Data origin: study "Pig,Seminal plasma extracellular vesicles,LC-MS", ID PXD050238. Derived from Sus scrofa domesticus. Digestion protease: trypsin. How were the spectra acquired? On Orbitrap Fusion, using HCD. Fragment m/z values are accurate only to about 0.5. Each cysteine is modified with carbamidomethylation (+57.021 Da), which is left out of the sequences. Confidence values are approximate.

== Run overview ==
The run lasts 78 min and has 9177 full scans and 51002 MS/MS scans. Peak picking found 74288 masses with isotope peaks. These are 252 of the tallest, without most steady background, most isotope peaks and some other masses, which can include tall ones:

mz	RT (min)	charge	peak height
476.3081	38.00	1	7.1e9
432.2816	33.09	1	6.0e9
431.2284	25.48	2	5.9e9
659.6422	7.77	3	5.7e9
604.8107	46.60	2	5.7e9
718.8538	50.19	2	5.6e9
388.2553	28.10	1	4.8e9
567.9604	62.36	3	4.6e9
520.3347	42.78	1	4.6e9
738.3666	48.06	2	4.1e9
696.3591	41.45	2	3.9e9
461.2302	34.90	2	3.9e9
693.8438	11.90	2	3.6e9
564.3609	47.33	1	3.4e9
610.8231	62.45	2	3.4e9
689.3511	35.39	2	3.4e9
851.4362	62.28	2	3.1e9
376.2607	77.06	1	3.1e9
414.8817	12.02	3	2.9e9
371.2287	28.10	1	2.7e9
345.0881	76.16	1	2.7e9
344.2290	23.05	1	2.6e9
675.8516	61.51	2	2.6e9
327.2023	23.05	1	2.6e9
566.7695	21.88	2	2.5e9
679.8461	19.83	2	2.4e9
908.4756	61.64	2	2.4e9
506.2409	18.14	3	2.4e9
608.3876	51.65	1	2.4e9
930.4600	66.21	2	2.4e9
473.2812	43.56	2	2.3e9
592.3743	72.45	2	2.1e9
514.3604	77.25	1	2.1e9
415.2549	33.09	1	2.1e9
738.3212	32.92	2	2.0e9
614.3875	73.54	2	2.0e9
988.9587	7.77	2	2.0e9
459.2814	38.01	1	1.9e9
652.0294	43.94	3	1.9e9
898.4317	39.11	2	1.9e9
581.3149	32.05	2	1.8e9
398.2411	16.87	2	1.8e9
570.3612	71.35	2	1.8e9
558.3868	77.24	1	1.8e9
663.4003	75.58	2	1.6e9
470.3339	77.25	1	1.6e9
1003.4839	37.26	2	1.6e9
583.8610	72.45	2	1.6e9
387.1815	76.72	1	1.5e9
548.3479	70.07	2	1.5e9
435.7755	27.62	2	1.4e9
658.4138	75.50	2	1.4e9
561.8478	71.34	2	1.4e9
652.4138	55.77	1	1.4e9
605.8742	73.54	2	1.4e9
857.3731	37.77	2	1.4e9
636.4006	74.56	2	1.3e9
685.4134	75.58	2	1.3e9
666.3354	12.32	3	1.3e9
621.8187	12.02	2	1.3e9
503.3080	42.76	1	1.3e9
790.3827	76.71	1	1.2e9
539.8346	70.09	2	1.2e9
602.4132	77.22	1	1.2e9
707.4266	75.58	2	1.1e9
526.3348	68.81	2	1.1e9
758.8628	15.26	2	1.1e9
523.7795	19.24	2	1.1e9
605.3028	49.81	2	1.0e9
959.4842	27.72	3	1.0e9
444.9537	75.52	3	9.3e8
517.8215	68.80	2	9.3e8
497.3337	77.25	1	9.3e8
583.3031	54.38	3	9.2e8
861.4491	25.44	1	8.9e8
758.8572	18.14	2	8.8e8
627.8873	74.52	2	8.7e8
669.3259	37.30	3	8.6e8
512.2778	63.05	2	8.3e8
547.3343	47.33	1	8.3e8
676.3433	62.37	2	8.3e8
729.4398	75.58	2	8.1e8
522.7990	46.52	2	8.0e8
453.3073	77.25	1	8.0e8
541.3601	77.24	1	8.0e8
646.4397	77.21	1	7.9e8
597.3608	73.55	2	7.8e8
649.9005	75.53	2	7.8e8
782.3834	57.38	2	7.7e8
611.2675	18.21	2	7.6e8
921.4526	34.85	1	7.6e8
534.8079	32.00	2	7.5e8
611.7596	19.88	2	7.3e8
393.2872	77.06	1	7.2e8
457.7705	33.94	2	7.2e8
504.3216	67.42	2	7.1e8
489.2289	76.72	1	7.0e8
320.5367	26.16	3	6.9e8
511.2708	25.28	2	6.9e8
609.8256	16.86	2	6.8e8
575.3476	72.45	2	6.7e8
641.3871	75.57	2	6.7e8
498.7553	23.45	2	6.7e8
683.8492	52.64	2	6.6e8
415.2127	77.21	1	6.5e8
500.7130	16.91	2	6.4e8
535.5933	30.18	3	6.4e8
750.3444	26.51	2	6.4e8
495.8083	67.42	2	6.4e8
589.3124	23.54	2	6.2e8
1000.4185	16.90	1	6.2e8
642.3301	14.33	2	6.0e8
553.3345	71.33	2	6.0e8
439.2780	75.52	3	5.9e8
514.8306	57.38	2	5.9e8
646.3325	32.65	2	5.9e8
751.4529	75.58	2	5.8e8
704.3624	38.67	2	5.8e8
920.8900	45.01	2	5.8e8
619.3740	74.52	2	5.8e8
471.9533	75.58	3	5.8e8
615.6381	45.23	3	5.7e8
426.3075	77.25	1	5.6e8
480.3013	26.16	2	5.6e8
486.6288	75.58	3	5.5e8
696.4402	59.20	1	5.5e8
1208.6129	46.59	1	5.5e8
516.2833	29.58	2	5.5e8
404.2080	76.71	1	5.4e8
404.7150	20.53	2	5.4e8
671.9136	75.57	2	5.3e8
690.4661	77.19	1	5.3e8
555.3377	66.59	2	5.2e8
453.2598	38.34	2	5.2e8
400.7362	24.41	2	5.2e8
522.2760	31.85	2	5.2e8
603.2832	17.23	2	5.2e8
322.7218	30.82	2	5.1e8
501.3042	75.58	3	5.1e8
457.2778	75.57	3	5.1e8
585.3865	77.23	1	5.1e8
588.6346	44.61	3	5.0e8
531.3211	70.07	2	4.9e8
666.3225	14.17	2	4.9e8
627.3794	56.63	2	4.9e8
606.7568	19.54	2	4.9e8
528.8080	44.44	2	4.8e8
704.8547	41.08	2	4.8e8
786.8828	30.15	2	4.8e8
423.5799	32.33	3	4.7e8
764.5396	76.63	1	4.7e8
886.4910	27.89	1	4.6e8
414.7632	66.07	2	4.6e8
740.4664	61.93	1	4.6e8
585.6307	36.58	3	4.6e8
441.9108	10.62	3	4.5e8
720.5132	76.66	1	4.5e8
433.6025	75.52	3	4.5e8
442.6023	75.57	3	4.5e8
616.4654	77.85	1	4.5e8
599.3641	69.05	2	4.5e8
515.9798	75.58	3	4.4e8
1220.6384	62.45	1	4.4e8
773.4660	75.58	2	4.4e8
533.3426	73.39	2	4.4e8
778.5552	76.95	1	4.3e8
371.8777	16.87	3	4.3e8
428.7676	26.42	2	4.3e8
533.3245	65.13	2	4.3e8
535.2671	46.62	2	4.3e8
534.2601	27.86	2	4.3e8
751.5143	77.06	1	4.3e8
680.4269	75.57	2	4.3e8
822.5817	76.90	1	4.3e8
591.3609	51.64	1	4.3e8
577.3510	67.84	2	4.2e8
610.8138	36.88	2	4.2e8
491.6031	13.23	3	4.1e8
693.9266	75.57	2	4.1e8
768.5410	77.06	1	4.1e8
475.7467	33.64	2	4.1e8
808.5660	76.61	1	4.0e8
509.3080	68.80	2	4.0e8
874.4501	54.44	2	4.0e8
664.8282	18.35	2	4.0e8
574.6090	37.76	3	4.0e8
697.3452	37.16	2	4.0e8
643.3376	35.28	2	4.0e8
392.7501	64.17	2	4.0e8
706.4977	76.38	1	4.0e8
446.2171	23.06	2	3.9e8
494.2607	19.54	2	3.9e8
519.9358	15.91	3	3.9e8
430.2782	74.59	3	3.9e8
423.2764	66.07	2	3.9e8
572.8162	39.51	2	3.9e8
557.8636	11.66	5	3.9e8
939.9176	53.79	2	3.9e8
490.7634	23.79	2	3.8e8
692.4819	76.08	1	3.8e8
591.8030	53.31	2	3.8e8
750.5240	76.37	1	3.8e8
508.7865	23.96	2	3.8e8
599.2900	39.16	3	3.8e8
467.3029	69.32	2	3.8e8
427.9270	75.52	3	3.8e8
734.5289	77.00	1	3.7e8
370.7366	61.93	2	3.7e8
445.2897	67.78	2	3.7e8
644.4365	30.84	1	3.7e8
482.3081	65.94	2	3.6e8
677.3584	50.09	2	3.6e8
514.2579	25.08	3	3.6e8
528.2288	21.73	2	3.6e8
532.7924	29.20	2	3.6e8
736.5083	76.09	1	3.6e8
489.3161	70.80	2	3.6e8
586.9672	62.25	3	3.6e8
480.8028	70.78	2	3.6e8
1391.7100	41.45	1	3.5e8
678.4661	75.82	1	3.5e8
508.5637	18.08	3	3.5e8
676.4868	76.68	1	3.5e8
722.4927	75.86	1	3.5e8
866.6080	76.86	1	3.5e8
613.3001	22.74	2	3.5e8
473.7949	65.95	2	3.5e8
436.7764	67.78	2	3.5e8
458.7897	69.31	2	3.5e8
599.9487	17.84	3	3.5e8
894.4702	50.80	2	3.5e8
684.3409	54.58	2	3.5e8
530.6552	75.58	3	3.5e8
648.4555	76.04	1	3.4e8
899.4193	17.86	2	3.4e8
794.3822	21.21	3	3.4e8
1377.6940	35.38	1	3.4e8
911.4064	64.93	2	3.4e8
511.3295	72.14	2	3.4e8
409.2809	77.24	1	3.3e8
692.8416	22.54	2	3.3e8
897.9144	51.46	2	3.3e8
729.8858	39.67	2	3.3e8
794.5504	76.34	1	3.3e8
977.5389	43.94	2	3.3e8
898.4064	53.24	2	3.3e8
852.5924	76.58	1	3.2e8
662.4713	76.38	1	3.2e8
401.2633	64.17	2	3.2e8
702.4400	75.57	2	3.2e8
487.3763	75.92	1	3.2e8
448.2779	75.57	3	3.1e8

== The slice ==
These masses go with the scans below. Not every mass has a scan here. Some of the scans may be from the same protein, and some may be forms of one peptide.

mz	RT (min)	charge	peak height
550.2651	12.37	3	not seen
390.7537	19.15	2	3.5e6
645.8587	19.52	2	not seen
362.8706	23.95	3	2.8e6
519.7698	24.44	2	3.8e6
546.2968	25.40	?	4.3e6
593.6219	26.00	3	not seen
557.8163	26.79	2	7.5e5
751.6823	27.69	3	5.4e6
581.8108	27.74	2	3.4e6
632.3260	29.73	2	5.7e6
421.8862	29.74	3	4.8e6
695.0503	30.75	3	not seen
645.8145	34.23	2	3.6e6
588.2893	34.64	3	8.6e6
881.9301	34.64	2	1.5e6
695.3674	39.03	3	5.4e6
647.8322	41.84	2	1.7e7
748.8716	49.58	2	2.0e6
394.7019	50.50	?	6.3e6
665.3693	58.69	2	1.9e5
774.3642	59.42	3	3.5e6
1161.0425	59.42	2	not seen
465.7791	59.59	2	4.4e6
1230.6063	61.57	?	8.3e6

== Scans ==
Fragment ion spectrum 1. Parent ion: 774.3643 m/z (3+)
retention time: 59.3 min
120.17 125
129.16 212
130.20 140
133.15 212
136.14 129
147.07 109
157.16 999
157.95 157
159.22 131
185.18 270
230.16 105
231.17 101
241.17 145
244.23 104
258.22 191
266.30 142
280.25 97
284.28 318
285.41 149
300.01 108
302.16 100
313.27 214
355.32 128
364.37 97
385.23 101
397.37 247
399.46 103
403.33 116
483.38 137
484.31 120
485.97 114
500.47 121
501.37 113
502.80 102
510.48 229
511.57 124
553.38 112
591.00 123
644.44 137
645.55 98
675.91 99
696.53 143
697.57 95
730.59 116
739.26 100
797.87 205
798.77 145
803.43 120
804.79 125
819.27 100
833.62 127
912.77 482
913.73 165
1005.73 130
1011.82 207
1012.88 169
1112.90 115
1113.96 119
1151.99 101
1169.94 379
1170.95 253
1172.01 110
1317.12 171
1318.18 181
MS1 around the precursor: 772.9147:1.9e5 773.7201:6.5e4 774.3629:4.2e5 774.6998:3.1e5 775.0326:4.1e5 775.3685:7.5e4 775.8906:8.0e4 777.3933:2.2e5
Fragment assignments:
y1 +K	147.07
y2 +H	284.28
y3 +L	397.37
y4 +L	510.48
y5 +W	696.53
y6(2+) +T	399.46
y7 +D	912.77
y8 +V	1011.82
y9 +T	1112.90
y10 +G	1169.94
y12(2+) +CF	739.26
y13(2+) +C	819.27
b2 +AI	185.18
b3 +Q	313.27
y1-H2O	129.16
y2-H2O	266.30
b5-H2O	553.38
a2	157.16
immonium F	120.17
immonium W	159.22
y7+i	913.73
y8+i	1012.88
y10+i	1170.95
Match: AIQEENCCFGTVDTWLLHK
Est. probability: 0.99
Alternatives: none
From: Glycerol kinase 5 (GK5, A0A0B8RSW6)

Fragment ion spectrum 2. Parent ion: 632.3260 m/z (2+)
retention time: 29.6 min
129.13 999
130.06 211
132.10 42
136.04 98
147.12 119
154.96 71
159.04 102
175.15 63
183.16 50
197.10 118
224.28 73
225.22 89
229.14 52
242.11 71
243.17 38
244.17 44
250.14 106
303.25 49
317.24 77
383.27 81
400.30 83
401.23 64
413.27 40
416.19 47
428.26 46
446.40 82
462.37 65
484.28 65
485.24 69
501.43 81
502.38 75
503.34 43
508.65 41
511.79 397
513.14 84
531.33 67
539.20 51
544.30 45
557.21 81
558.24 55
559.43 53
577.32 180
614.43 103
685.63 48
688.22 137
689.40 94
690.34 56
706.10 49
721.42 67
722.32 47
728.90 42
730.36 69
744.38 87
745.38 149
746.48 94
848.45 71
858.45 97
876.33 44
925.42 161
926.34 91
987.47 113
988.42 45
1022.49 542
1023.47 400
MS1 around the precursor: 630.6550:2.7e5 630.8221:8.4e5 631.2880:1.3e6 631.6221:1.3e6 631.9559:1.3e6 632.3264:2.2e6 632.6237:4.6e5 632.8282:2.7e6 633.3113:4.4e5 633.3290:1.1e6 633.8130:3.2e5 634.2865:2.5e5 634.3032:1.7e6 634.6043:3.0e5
Fragment assignments:
y1 +K	147.12
y3 +GL	317.24
y4 +E	446.40
y6 +CD	721.42
y8 +GF	925.42
y9 +P	1022.49
y9(2+)	511.79
y1-H2O	129.13
y4-H2O	428.26
y5-NH3	544.30
b2-H2O	224.28
b2-NH3	225.22
b9-NH3	987.47
y8+i	926.34
b9-NH3+i	988.42
y9+i	1023.47
Match: KIPGFCDEGLK
Est. probability: 0.99
Alternatives: none
From: Serine incorporator 3 (SERINC3, A0A4X1TWA9)

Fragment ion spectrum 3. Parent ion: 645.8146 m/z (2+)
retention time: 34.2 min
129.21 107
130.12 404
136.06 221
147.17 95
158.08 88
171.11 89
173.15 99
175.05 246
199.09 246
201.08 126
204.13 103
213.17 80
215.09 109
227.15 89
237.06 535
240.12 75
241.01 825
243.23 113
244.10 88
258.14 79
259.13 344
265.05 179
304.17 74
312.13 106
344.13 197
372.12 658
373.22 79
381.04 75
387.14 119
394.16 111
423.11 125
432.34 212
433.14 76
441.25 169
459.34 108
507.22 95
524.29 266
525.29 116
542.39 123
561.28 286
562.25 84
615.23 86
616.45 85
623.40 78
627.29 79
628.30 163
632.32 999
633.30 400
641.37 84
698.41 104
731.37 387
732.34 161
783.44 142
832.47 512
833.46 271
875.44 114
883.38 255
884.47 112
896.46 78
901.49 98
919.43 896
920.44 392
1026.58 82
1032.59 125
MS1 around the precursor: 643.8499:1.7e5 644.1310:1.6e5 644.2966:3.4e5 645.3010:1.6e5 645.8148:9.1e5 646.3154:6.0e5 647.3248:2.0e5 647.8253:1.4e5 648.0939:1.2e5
Fragment assignments:
y1 +R	175.05
y2 +E	304.17
y3 +Q	432.34
y4 +E	561.28
y5 +A	632.32
y6 +V	731.37
y7 +T	832.47
y8 +S	919.43
y9 +L	1032.59
b1 +(ac)-S	130.12
b2 +E	259.13
b3 +L	372.12
b4 +S	459.34
y1-NH3	158.08
y8-H2O	901.49
b2-H2O	241.01
b4-H2O	441.25
b6-H2O	641.37
a3	344.13
b3+i	373.22
y3+i	433.14
y4+i	562.25
y5+i	633.30
y6+i	732.34
y7+i	833.46
y8+i	920.44
Match: (ac)-SELSTVAEQER
Est. probability: 0.99
Alternatives: none
From: Glycerol kinase 5 (GK5, A0A0B8RSW6)

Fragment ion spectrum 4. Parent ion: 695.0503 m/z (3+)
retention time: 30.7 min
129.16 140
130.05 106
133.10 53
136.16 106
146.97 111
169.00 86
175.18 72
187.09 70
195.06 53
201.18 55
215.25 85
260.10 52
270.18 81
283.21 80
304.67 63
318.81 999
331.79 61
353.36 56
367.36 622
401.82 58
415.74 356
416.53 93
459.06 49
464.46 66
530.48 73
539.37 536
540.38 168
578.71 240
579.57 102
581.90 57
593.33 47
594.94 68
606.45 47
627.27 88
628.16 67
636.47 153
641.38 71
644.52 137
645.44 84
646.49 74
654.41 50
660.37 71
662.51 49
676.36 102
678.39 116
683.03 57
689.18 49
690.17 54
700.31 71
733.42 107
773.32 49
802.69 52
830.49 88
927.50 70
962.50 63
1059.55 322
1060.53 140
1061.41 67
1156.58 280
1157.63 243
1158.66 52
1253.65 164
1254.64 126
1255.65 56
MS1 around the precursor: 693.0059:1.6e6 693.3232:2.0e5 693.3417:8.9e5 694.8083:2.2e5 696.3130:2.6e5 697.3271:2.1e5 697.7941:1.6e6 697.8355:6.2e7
Fragment assignments:
y1 +R	175.18
y6	678.39
y9 +GQV	962.50
y10 +P	1059.55
y10(2+)	530.48
y11 +P	1156.58
y11(2+)	578.71
y12 +P	1253.65
y12(2+)	627.27
b2 +TL	215.25
b5 +RPA	539.37
b5(2+)	270.18
b6 +P	636.47
b6(2+)	318.81
b7 +P	733.42
b7(2+)	367.36
b8 +P	830.49
b8(2+)	415.74
b9 +P	927.50
b9(2+)	464.46
y6-H2O	660.37
b5+i	540.38
y10+i	1060.53
y11+i	1157.63
y12+i	1254.64
Match: TLRPAPPPPPPGQVSSLSER
Est. probability: 0.99
Alternatives: none
From: Phosphoinositide phospholipase C (A0A480J5N4)

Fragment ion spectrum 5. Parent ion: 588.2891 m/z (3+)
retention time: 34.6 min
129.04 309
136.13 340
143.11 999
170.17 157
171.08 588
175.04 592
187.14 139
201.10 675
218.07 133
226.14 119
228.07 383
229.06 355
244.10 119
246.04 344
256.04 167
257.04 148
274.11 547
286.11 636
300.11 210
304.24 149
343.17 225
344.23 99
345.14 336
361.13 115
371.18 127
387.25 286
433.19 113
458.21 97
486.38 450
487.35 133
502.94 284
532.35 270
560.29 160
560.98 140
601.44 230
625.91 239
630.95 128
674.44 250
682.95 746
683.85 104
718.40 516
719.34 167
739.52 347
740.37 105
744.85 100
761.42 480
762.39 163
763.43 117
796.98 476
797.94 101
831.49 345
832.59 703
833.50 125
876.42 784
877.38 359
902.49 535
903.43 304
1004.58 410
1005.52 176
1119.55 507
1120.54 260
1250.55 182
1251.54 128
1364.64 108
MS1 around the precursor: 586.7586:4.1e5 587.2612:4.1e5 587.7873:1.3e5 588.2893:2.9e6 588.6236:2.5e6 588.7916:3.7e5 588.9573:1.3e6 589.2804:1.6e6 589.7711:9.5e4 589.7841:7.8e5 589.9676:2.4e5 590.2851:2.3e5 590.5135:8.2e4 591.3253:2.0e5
Fragment assignments:
y1 +R	175.04
y2 +V	274.11
y3 +L	387.25
y4 +V	486.38
y5 +D	601.44
y6 +C	761.42
y7 +D	876.42
y8 +K	1004.58
y8(2+)	502.94
y9 +D	1119.55
y9(2+)	560.29
y10 +M	1250.55
y10(2+)	625.91
y11 +N	1364.64
y11(2+)	682.95
y12(2+) +I	739.52
y13(2+) +D	796.98
y14(2+) +A	832.59
b2 +VA	171.08
b3 +D	286.11
a2	143.11
a4 or b7-H2O(2+)	371.18
y4+i	487.35
y6+i	762.39
y7+i	877.38
y8+i	1005.52
y9+i	1120.54
y10+i	1251.54
Match: VADINMDKDCDVLVR
Est. probability: 0.99
Alternatives: none
From: Serine incorporator 3 (SERINC3, A0A4X1TWA9)

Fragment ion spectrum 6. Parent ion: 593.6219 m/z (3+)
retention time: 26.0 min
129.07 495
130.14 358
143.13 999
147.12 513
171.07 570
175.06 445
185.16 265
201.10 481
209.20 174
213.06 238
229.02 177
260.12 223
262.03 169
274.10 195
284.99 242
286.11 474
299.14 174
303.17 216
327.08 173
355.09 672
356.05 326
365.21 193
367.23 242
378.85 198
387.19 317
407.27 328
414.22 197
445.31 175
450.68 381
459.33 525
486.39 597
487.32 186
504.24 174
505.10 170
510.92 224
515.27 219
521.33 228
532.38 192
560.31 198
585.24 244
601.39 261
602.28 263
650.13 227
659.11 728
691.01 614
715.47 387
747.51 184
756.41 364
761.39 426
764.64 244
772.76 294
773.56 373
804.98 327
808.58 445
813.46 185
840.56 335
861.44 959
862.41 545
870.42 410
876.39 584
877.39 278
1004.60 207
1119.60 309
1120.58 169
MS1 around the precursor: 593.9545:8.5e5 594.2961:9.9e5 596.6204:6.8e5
Compared with scan 5, this peptide measures about 16.00 Da heavier. Recurring here: scan 5's y3, y4, y5, y6, y7, y8, y9 and y9(2+). Moved by the same mass, divided by the ion's charge: scan 5's y11(2+) to 691.01, y12(2+) to 747.51, y13(2+) to 804.98, y14(2+) to 840.56.
Fragment assignments:
y1 +R	175.06
y2 +V	274.10
y3 +L	387.19
y4 +V	486.39
y5 +D	601.39
y6 +C	761.39
y7 +D	876.39
y8 +K	1004.60
y9 +D	1119.60
y9(2+)	560.31
y11(2+) +NM(ox)	691.01
y12(2+) +I	747.51
y13(2+) +D	804.98
y14(2+) +A	840.56
b2 +VA	171.07
b3 +D	286.11
a2	143.13
y4+i	487.32
y7+i	877.39
y9+i	1120.58
Match: VADINM(ox)DKDCDVLVR
Est. probability: 0.99
Alternatives: none
From: Serine incorporator 3 (SERINC3, A0A4X1TWA9)

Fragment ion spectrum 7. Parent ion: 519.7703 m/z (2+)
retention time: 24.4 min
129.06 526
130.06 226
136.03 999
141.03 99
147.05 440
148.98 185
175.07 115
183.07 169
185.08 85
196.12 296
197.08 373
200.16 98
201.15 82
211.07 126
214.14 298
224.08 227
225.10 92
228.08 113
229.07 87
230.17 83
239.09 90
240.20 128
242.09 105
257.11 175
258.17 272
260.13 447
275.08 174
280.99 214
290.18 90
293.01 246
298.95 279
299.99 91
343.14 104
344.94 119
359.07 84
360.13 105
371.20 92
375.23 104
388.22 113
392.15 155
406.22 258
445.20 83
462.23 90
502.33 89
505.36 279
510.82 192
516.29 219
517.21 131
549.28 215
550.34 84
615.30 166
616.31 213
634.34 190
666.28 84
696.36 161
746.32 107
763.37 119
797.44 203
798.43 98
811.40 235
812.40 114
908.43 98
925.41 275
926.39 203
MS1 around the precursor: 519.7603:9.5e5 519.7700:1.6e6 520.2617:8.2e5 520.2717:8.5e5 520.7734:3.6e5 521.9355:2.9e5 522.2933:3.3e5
Fragment assignments:
y1 +K	147.05
y2 +Q	275.08
y3 +M	406.22
y4 +V	505.36
y5 +E	634.34
y6 +Y	797.44
b2 +QL	242.09
y1-H2O	129.06
y2-NH3	258.17
b2-H2O	224.08
b4-H2O	516.29
b5-H2O	615.30
b6-H2O	746.32
a2	214.14
b3-NH3 or y3-H2O	388.22
b5-NH3 or y5-H2O	616.31
precursor-H2O(2+)	510.82
immonium Y	136.03
y6+i	798.43
Match: QLYEVMQK
Est. probability: 0.99
Alternatives: none
From: Glycerol kinase 5 (GK5, A0A0B8RSW6)

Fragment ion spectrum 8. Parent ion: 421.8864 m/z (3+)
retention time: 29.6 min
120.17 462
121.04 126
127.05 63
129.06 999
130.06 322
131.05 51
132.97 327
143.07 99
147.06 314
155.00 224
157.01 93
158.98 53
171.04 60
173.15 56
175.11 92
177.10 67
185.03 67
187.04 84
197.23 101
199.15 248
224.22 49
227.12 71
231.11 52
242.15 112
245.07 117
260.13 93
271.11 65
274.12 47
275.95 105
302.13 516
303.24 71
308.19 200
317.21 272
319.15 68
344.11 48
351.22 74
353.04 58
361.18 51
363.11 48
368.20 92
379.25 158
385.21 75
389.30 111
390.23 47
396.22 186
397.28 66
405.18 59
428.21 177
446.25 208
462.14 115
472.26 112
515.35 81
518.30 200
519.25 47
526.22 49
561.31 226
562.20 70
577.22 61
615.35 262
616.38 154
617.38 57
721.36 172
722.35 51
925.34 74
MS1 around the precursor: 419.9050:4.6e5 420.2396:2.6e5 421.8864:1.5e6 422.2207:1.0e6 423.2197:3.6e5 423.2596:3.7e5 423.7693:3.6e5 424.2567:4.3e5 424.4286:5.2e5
The same neutral mass as scan 2, in a different charge state and at about the same time. Shared peaks include scan 2's y1, y3, y4, y6 and y8.
Fragment assignments:
y1 +K	147.06
y2 +L	260.13
y3 +G	317.21
y4 +E	446.25
y5 +D	561.31
y6 +C	721.36
y6(2+)	361.18
y8 +GF	925.34
b2 +KI	242.15
b4 +PG	396.22
y1-H2O	129.06
y4-H2O	428.21
b2-H2O	224.22
b4-NH3	379.25
immonium F	120.17
b4+i	397.28
y5+i	562.20
y6+i	722.35
Match: KIPGFCDEGLK
Est. probability: 0.99
Alternatives: none
From: Serine incorporator 3 (SERINC3, A0A4X1TWA9)

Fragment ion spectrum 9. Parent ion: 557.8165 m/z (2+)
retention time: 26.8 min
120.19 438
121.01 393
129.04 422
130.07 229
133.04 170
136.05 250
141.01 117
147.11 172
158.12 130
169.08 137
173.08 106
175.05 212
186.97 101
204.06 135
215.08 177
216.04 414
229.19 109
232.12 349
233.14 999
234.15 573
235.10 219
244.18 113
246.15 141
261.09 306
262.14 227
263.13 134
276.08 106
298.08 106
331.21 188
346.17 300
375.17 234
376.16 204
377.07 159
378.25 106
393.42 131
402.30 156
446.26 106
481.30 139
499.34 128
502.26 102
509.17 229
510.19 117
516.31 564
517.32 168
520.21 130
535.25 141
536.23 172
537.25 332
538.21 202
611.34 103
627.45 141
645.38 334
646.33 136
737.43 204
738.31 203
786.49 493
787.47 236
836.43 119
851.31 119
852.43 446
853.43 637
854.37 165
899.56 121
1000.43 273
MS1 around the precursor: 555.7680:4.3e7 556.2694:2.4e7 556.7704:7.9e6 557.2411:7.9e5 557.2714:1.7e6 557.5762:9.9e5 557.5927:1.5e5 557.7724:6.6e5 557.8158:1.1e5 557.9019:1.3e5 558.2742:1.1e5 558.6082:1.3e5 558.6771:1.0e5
Fragment assignments:
y1 +R	175.05
y2 +S	262.14
y4 +LA	446.26
y8	786.49
y9 +L	899.56
b2 +SQ	216.04
b9	853.43
b9-NH3	836.43
y8+i	787.47
b9+i	854.37
Match: SQLPAATLASR
Est. probability: 0.90
Alternatives: none
From: Mediator of DNA damage checkpoint protein 1-like isoform X1 (A0A480R4R3)

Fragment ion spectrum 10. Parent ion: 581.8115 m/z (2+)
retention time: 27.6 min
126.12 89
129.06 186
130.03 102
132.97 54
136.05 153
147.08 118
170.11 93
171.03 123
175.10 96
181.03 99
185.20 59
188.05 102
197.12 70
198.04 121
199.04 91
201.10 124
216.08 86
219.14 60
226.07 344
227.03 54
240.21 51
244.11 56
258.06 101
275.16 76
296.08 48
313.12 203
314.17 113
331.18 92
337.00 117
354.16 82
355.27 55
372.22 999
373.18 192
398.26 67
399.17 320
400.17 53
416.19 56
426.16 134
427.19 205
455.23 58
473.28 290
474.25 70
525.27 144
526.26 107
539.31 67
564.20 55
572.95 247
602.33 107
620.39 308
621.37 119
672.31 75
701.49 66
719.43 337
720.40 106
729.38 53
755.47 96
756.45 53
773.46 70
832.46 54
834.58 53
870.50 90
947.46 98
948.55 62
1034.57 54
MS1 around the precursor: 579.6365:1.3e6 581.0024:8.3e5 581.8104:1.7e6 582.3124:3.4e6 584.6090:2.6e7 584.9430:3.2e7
Fragment assignments:
y1 +K	147.08
y2 +Q	275.16
y3 +P	372.22
y4 +T	473.28
y5 +F	620.39
y6 +V	719.43
y7 +I	832.46
y8 +D	947.46
y9 +S	1034.57
b2 +QS	216.08
b3 +D	331.18
y2-NH3	258.06
y3-H2O	354.16
y4-H2O	455.23
y5-H2O	602.33
y6-H2O	701.49
b2-H2O	198.04
b3-H2O	313.12
b4-H2O	426.16
b4-NH3	427.19
b5-H2O	525.27
b6-H2O	672.31
b7-H2O	773.46
b8-H2O	870.50
a2	188.05
a4	416.19
precursor-H2O(2+)	572.95
y3+i	373.18
y5+i	621.37
y6+i	720.40
y8+i	948.55
Match: QSDIVFTPQK
Est. probability: 0.99
Alternatives: none
From: Glycerol kinase 5 (GK5, A0A0B8RSW6)

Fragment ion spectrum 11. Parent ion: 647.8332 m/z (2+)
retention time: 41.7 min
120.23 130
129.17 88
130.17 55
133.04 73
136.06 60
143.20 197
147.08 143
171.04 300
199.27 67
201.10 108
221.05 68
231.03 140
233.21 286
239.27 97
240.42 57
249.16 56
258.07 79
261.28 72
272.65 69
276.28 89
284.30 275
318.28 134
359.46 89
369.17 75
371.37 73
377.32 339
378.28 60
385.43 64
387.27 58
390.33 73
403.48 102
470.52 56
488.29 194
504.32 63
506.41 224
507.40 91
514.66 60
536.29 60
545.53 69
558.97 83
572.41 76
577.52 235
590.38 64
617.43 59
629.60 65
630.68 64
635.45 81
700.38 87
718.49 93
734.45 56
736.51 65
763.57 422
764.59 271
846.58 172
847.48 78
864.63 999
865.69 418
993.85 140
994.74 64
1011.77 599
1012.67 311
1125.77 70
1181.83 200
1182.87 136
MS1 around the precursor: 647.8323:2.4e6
Fragment assignments:
y1 +K	147.08
y2 +E	276.28
y3 +T	377.32
y4 +E	506.41
y5 +A	577.52
y7 +DA	763.57
y8 +T	864.63
y9 +F	1011.77
y11 +GL	1181.83
b2 +LG	171.04
b3 +L	284.30
b7	718.49
y1-H2O	129.17
y3-H2O	359.46
y4-H2O	488.29
y8-H2O	846.58
b5-H2O	514.66
b6-H2O	629.60
a2	143.20
a4	403.48
immonium F	120.23
y3+i	378.28
y4+i	507.40
y7+i	764.59
y8+i	865.69
y9+i	1012.67
y11+i	1182.87
Match: LGLFTDAAETEK
Est. probability: 0.99
Alternatives: none
From: Glycerol kinase 5 (GK5, A0A0B8RSW6)

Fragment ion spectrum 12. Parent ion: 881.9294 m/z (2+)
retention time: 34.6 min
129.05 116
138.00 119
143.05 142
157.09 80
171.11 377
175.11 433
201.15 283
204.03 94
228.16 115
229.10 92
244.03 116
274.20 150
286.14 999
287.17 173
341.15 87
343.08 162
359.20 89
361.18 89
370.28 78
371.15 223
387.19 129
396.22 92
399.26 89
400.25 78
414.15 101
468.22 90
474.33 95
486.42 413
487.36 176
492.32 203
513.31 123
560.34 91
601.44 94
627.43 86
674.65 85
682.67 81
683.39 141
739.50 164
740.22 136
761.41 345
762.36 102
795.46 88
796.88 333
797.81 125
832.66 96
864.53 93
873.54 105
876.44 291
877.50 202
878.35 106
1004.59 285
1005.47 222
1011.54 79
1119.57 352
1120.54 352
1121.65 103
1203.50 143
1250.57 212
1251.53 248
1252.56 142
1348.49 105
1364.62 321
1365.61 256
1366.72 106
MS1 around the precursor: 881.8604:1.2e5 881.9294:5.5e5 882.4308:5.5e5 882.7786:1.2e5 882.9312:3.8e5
The same neutral mass as scan 5, at another charge and at about the same time. The peaks in common include that scan's y8, y9, y9(2+), y10, y11, y12(2+), y13(2+) and y14(2+).
Fragment assignments:
y1 +R	175.11
y2 +V	274.20
y3 +L	387.19
y4 +V	486.42
y5 +D	601.44
y6 +C	761.41
y7 +D	876.44
y8 +K	1004.59
y9 +D	1119.57
y9(2+)	560.34
y10 +M	1250.57
y11 +N	1364.62
y12(2+) +I	739.50
y13(2+) +D	796.88
y14(2+) +A	832.66
b2 +VA	171.11
b3 +D	286.14
b4 +I	399.26
b5 +N	513.31
y1-H2O	157.09
y3-NH3	370.28
a2	143.05
a4	371.15
y4+i	487.36
y6+i	762.36
y7+i	877.50
y8+i	1005.47
y11+i	1365.61
Match: VADINMDKDCDVLVR
Est. probability: 0.99
Alternatives: none
From: Serine incorporator 3 (SERINC3, A0A4X1TWA9)

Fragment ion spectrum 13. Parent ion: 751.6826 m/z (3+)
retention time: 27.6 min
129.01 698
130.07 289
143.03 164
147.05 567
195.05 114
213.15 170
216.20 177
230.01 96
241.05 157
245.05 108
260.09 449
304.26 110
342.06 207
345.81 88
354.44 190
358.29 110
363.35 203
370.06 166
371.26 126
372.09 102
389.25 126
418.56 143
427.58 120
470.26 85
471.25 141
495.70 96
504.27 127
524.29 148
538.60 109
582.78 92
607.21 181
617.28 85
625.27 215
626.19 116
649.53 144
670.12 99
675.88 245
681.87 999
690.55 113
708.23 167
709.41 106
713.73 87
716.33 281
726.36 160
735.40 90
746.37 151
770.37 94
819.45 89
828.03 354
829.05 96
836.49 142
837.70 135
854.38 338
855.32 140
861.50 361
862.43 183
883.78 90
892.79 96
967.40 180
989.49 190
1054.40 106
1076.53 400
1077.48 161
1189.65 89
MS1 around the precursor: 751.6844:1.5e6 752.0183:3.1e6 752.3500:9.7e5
Fragment assignments: none
Match: no confident match

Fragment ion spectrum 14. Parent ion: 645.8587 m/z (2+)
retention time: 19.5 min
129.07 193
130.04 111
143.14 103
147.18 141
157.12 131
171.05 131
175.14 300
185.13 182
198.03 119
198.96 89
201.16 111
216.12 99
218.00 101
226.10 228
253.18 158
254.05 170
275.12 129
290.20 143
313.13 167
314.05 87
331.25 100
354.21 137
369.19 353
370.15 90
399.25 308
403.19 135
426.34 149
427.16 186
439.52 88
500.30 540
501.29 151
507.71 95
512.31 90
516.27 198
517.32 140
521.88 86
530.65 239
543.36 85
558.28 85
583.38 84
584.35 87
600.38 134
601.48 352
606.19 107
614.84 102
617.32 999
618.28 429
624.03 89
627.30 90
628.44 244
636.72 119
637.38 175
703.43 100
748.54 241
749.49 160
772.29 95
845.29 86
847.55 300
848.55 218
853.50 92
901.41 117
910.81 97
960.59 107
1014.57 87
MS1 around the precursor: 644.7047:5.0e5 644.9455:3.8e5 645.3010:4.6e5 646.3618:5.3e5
Compared with scan 10, the neutral mass is about 128.09 Da heavier. Shared peaks include scan 10's b2, b3 and y1. Shifted by that mass: scan 10's y2 to 403.19 (y3 here), y3 to 500.30 (y4 here), y4 to 601.48 (y5 here), y5 to 748.54 (y6 here), y6 to 847.55 (y7 here).
Fragment assignments:
y1 +K	147.18
y2 +K	275.12
y3 +Q	403.19
y4 +P	500.30
y5 +T	601.48
y6 +F	748.54
y7 +V	847.55
y8 +I	960.59
b2 +QS	216.12
b3 +D	331.25
b5 +IV	543.36
y1-H2O	129.07
y5-H2O	583.38
y5-NH3	584.35
b2-H2O	198.03
b3-H2O	313.13
b4-H2O	426.34
b4-NH3	427.16
y4+i	501.29
Match: QSDIVFTPQKK
Est. probability: 0.99
Alternatives: none
From: Glycerol kinase 5 (GK5, A0A0B8RSW6)

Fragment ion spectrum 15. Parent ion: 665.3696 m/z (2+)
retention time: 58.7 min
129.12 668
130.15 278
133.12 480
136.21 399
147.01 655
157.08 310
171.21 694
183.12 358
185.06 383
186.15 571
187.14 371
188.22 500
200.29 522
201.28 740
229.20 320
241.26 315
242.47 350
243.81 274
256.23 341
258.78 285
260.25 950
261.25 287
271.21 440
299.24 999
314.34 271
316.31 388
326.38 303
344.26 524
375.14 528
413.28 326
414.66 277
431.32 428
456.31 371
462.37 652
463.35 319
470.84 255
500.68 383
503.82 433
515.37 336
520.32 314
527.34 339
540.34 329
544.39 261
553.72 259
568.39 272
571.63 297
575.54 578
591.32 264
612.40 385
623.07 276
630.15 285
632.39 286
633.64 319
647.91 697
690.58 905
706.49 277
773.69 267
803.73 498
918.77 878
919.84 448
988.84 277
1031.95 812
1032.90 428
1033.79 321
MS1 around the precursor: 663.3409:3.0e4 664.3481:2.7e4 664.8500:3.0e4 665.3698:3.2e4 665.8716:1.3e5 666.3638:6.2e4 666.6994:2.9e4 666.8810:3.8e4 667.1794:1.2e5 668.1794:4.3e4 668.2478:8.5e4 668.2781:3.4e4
Fragment assignments:
y1 +K	147.01
y2 +I	260.25
y3 +N(deam)	375.14
y4 +S	462.37
y5 +I	575.54
y6 +D	690.58
y7 +I	803.73
y8 +N(deam)	918.77
b2 +LG	171.21
b3 +Q	299.24
b5 +LN(deam)	527.34
y1-H2O	129.12
y10-H2O(2+)	571.63
a3	271.21
y8+i	919.84
Match: LGQLN(deam)IDISN(deam)IK
Est. probability: 0.98
Alternatives: none
From: glycerol kinase (GK, K7GNE5)

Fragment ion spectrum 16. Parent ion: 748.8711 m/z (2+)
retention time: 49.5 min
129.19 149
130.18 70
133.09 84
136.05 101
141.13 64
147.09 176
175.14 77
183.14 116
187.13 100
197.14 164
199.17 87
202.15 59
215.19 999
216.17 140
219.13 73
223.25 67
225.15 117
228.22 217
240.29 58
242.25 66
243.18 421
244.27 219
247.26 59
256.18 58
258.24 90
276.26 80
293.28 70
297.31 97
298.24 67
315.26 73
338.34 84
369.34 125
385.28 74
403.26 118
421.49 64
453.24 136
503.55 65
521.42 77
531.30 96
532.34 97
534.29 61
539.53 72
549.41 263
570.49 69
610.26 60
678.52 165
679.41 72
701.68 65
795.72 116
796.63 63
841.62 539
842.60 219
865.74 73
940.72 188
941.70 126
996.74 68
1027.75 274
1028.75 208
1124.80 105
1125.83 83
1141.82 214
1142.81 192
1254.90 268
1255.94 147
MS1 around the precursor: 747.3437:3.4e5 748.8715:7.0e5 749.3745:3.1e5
Fragment assignments:
y1 +K	147.09
y2 +E	276.26
y4 +CI	549.41
y5 +E	678.52
y6 +Y	841.62
y6(2+)	421.49
y7 +V	940.72
y8 +S	1027.75
y9 +N	1141.82
y10 +L	1254.90
b2 +EI	243.18
y1-H2O	129.19
y9-NH3	1124.80
b2-H2O	225.15
b3-H2O	338.34
b5-H2O	539.53
a2	215.19
y5+i	679.41
y6+i	842.60
y7+i	941.70
y8+i	1028.75
y9-NH3+i	1125.83
y9+i	1142.81
y10+i	1255.94
Match: EILNSVYECIEK
Est. probability: 0.99
Alternatives: none
From: glycerol kinase (GK, K7GNE5)

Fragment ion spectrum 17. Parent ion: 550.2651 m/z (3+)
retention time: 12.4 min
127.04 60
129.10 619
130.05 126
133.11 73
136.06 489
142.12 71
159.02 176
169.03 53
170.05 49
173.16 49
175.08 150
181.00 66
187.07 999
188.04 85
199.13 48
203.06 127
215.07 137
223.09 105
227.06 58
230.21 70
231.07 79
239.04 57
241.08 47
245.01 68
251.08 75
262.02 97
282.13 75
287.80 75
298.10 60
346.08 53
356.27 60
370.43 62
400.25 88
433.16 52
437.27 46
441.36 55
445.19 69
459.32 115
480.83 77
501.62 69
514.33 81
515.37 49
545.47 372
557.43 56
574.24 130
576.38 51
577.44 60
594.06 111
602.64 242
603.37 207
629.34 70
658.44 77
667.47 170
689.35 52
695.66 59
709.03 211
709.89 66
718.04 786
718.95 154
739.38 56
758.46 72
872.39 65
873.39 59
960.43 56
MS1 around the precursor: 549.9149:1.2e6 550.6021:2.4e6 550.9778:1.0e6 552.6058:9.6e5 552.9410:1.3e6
Fragment assignments:
y1 +R	175.08
y3 +KR	459.32
y4 +D	574.24
y5 +D	689.35
y9(2+)	545.47
y10(2+) +D	602.64
y11(2+) +E	667.47
y12(2+) +T	718.04
b2 +DV	215.07
b4(2+) +TE	223.09
b9	960.43
b9(2+)	480.83
y12-H2O(2+)	709.03
b3-H2O	298.10
a2	187.07
Match: DVTEDSIAEDDKRR
Est. probability: 0.99
Alternatives: none
From: Overexpressed in colon carcinoma 1 protein (C5H12orf75, A0A8D1NB94)

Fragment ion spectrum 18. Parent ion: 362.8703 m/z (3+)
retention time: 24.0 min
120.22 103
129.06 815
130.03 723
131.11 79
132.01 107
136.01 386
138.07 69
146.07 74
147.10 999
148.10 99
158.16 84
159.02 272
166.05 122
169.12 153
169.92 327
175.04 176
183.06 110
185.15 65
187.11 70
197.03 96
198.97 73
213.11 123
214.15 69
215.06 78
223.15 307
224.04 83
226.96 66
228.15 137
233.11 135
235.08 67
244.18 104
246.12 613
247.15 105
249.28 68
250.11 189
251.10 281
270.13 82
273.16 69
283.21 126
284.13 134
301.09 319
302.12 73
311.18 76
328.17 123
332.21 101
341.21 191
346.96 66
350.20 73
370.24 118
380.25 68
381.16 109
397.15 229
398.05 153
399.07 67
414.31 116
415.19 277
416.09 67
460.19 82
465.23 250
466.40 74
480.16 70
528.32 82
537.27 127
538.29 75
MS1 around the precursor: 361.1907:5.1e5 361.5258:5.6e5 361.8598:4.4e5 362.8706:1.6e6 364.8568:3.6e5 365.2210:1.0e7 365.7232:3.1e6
Fragment assignments:
y1 +K	147.10
y4(2+) +IAL	223.15
y7(2+) +RND	415.19
b4	528.32
y1-H2O	129.06
b3-NH3	397.15
b3 or b7(2+)	414.31
Match: QERNDIALK
Est. probability: 0.45
Alternatives: something unlisted (prob. 0.55)
From: Tyrosine-protein kinase receptor (INSR, A0A8D1AUW4), if the peptide is right

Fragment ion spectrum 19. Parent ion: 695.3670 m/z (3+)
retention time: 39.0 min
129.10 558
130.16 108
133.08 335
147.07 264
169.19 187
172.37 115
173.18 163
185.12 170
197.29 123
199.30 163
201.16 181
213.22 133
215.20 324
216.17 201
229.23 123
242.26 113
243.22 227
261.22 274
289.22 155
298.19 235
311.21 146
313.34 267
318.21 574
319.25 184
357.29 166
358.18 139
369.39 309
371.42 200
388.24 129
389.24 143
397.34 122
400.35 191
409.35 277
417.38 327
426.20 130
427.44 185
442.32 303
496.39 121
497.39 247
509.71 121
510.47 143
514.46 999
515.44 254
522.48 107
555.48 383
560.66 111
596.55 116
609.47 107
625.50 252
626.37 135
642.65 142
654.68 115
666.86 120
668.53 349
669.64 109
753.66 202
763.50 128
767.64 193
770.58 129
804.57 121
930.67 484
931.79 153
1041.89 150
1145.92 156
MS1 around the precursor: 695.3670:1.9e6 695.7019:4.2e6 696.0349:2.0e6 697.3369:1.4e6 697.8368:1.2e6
Fragment assignments:
y2 +NK	261.22
y3 +G	318.21
y4 +V	417.38
y5 +P	514.46
y7 +QQ	770.58
y8 +C	930.67
b2 +LE	243.22
b3 +Q	371.42
b4 +A	442.32
b5 +L	555.48
b6 +L	668.53
b7 +V	767.64
y4-NH3	400.35
y5-H2O	496.39
y5-NH3	497.39
y6-NH3	625.50
a2	215.20
y5+i	515.44
y6-NH3+i	626.37
b6+i	669.64
y8+i	931.79
Match: LEQALLVTASQCQQPVGNK
Est. probability: 0.99
Alternatives: none
From: Adenylyl cyclase-associated protein (A0A480VUQ3)

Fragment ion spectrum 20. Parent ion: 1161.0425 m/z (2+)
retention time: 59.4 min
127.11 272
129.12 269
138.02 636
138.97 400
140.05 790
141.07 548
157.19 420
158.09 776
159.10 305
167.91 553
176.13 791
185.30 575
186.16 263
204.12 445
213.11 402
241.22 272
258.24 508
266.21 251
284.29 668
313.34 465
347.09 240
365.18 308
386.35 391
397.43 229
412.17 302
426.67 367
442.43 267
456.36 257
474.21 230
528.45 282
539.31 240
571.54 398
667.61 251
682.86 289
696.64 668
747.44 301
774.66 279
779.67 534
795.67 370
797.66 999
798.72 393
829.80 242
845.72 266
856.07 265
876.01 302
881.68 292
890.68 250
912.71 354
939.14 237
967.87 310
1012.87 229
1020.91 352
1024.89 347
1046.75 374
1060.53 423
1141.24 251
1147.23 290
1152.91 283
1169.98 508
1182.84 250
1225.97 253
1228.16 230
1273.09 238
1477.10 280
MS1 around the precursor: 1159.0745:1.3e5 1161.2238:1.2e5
The same neutral mass as scan 1, at another charge and at about the same time. Recurring here: scan 1's b2, b3, y2, y3, y5, y7 and y10.
Fragment assignments:
y2 +HK	284.29
y3 +L	397.43
y5 +WL	696.64
y6 +T	797.66
y7 +D	912.71
y10 +GTV	1169.98
y12 +CF	1477.10
y14(2+) +NC	876.01
b2 +AI	185.30
b3 +Q	313.34
b4 +E	442.43
b5 +E	571.54
b6-H2O	667.61
a2	157.19
y6+i	798.72
Match: AIQEENCCFGTVDTWLLHK
Est. probability: 0.99
Alternatives: none
From: Glycerol kinase 5 (GK5, A0A0B8RSW6)

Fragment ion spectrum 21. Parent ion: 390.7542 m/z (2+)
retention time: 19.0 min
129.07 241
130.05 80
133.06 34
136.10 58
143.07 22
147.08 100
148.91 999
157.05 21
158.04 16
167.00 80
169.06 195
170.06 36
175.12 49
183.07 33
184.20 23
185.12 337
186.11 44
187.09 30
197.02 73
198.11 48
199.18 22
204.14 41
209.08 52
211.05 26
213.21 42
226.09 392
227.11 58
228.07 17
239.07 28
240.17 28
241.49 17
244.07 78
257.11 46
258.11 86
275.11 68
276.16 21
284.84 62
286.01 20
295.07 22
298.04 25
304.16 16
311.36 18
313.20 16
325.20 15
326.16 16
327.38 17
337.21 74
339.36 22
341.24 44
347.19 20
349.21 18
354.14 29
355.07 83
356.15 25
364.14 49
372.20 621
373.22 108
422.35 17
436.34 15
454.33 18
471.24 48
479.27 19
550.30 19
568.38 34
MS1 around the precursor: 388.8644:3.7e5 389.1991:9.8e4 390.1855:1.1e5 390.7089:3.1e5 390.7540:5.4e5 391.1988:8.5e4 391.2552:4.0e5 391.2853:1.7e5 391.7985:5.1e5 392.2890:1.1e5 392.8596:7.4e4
Fragment assignments:
y1 +K	147.08
y2 +Q	275.11
y3 +P	372.20
y4 +V	471.24
y5 +P	568.38
b2 +VL	213.21
y1-H2O	129.07
y2-H2O	257.11
y2-NH3	258.11
y3-H2O	354.14
y3-NH3	355.07
a2	185.12
y3-NH3+i	356.15
y3+i	373.22
Match: VLPVPQK
Est. probability: 0.95
Alternatives: none
From: Beta-casein (CSN2, P02666, Bos taurus), a common contaminant

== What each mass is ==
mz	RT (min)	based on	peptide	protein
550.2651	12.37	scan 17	DVTEDSIAEDDKRR	C5H12orf75
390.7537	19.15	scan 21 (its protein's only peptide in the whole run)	VLPVPQK	CSN2 of Bos taurus, a contaminant (rests on one peptide)
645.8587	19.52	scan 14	QSDIVFTPQKK	GK5
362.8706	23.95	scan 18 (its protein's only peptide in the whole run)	QERNDIALK (only a guess)	INSR, if the peptide is right (rests on one peptide)
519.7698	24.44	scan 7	QLYEVMQK	GK5
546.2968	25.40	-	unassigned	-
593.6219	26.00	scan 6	VADINM(ox)DKDCDVLVR	SERINC3
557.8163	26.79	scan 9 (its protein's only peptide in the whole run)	SQLPAATLASR	Mediator of DNA damage checkpoint protein 1-like isoform X1 (A0A480R4R3) (rests on one peptide)
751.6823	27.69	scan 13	unassigned	-
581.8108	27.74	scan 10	QSDIVFTPQK	GK5
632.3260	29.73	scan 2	KIPGFCDEGLK	SERINC3
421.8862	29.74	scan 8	KIPGFCDEGLK	SERINC3
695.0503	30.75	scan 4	TLRPAPPPPPPGQVSSLSER	Phosphoinositide phospholipase C (A0A480J5N4)
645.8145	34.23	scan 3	(ac)-SELSTVAEQER	GK5
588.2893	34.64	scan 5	VADINMDKDCDVLVR	SERINC3
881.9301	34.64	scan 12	VADINMDKDCDVLVR	SERINC3
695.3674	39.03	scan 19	LEQALLVTASQCQQPVGNK	Adenylyl cyclase-associated protein (A0A480VUQ3)
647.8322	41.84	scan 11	LGLFTDAAETEK	GK5
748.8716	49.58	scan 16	EILNSVYECIEK	glycerol kinase (K7GNE5)
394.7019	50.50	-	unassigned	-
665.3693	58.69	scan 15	LGQLN(deam)IDISN(deam)IK	glycerol kinase (K7GNE5)
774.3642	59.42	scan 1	AIQEENCCFGTVDTWLLHK	GK5
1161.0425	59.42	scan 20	AIQEENCCFGTVDTWLLHK	GK5
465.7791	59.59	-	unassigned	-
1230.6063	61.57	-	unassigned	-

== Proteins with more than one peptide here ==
- Scans 1, 3, 7, 10, 11, 14 and 20: 6 peptides of Glycerol kinase 5 (GK5, A0A0B8RSW6). These scans cover residues 2-12, 190-208, 354-365, 423-430 and 498-508 of its 533 residues.
- Scans 2, 5, 6, 8 and 12: 2 peptides of Serine incorporator 3 (SERINC3, A0A4X1TWA9). These scans cover residues 67-77 and 80-94 of its 474 residues.
- Scans 15 and 16: 2 peptides of glycerol kinase (GK, K7GNE5). These scans cover residues 59-70 and 75-86 of its 616 residues.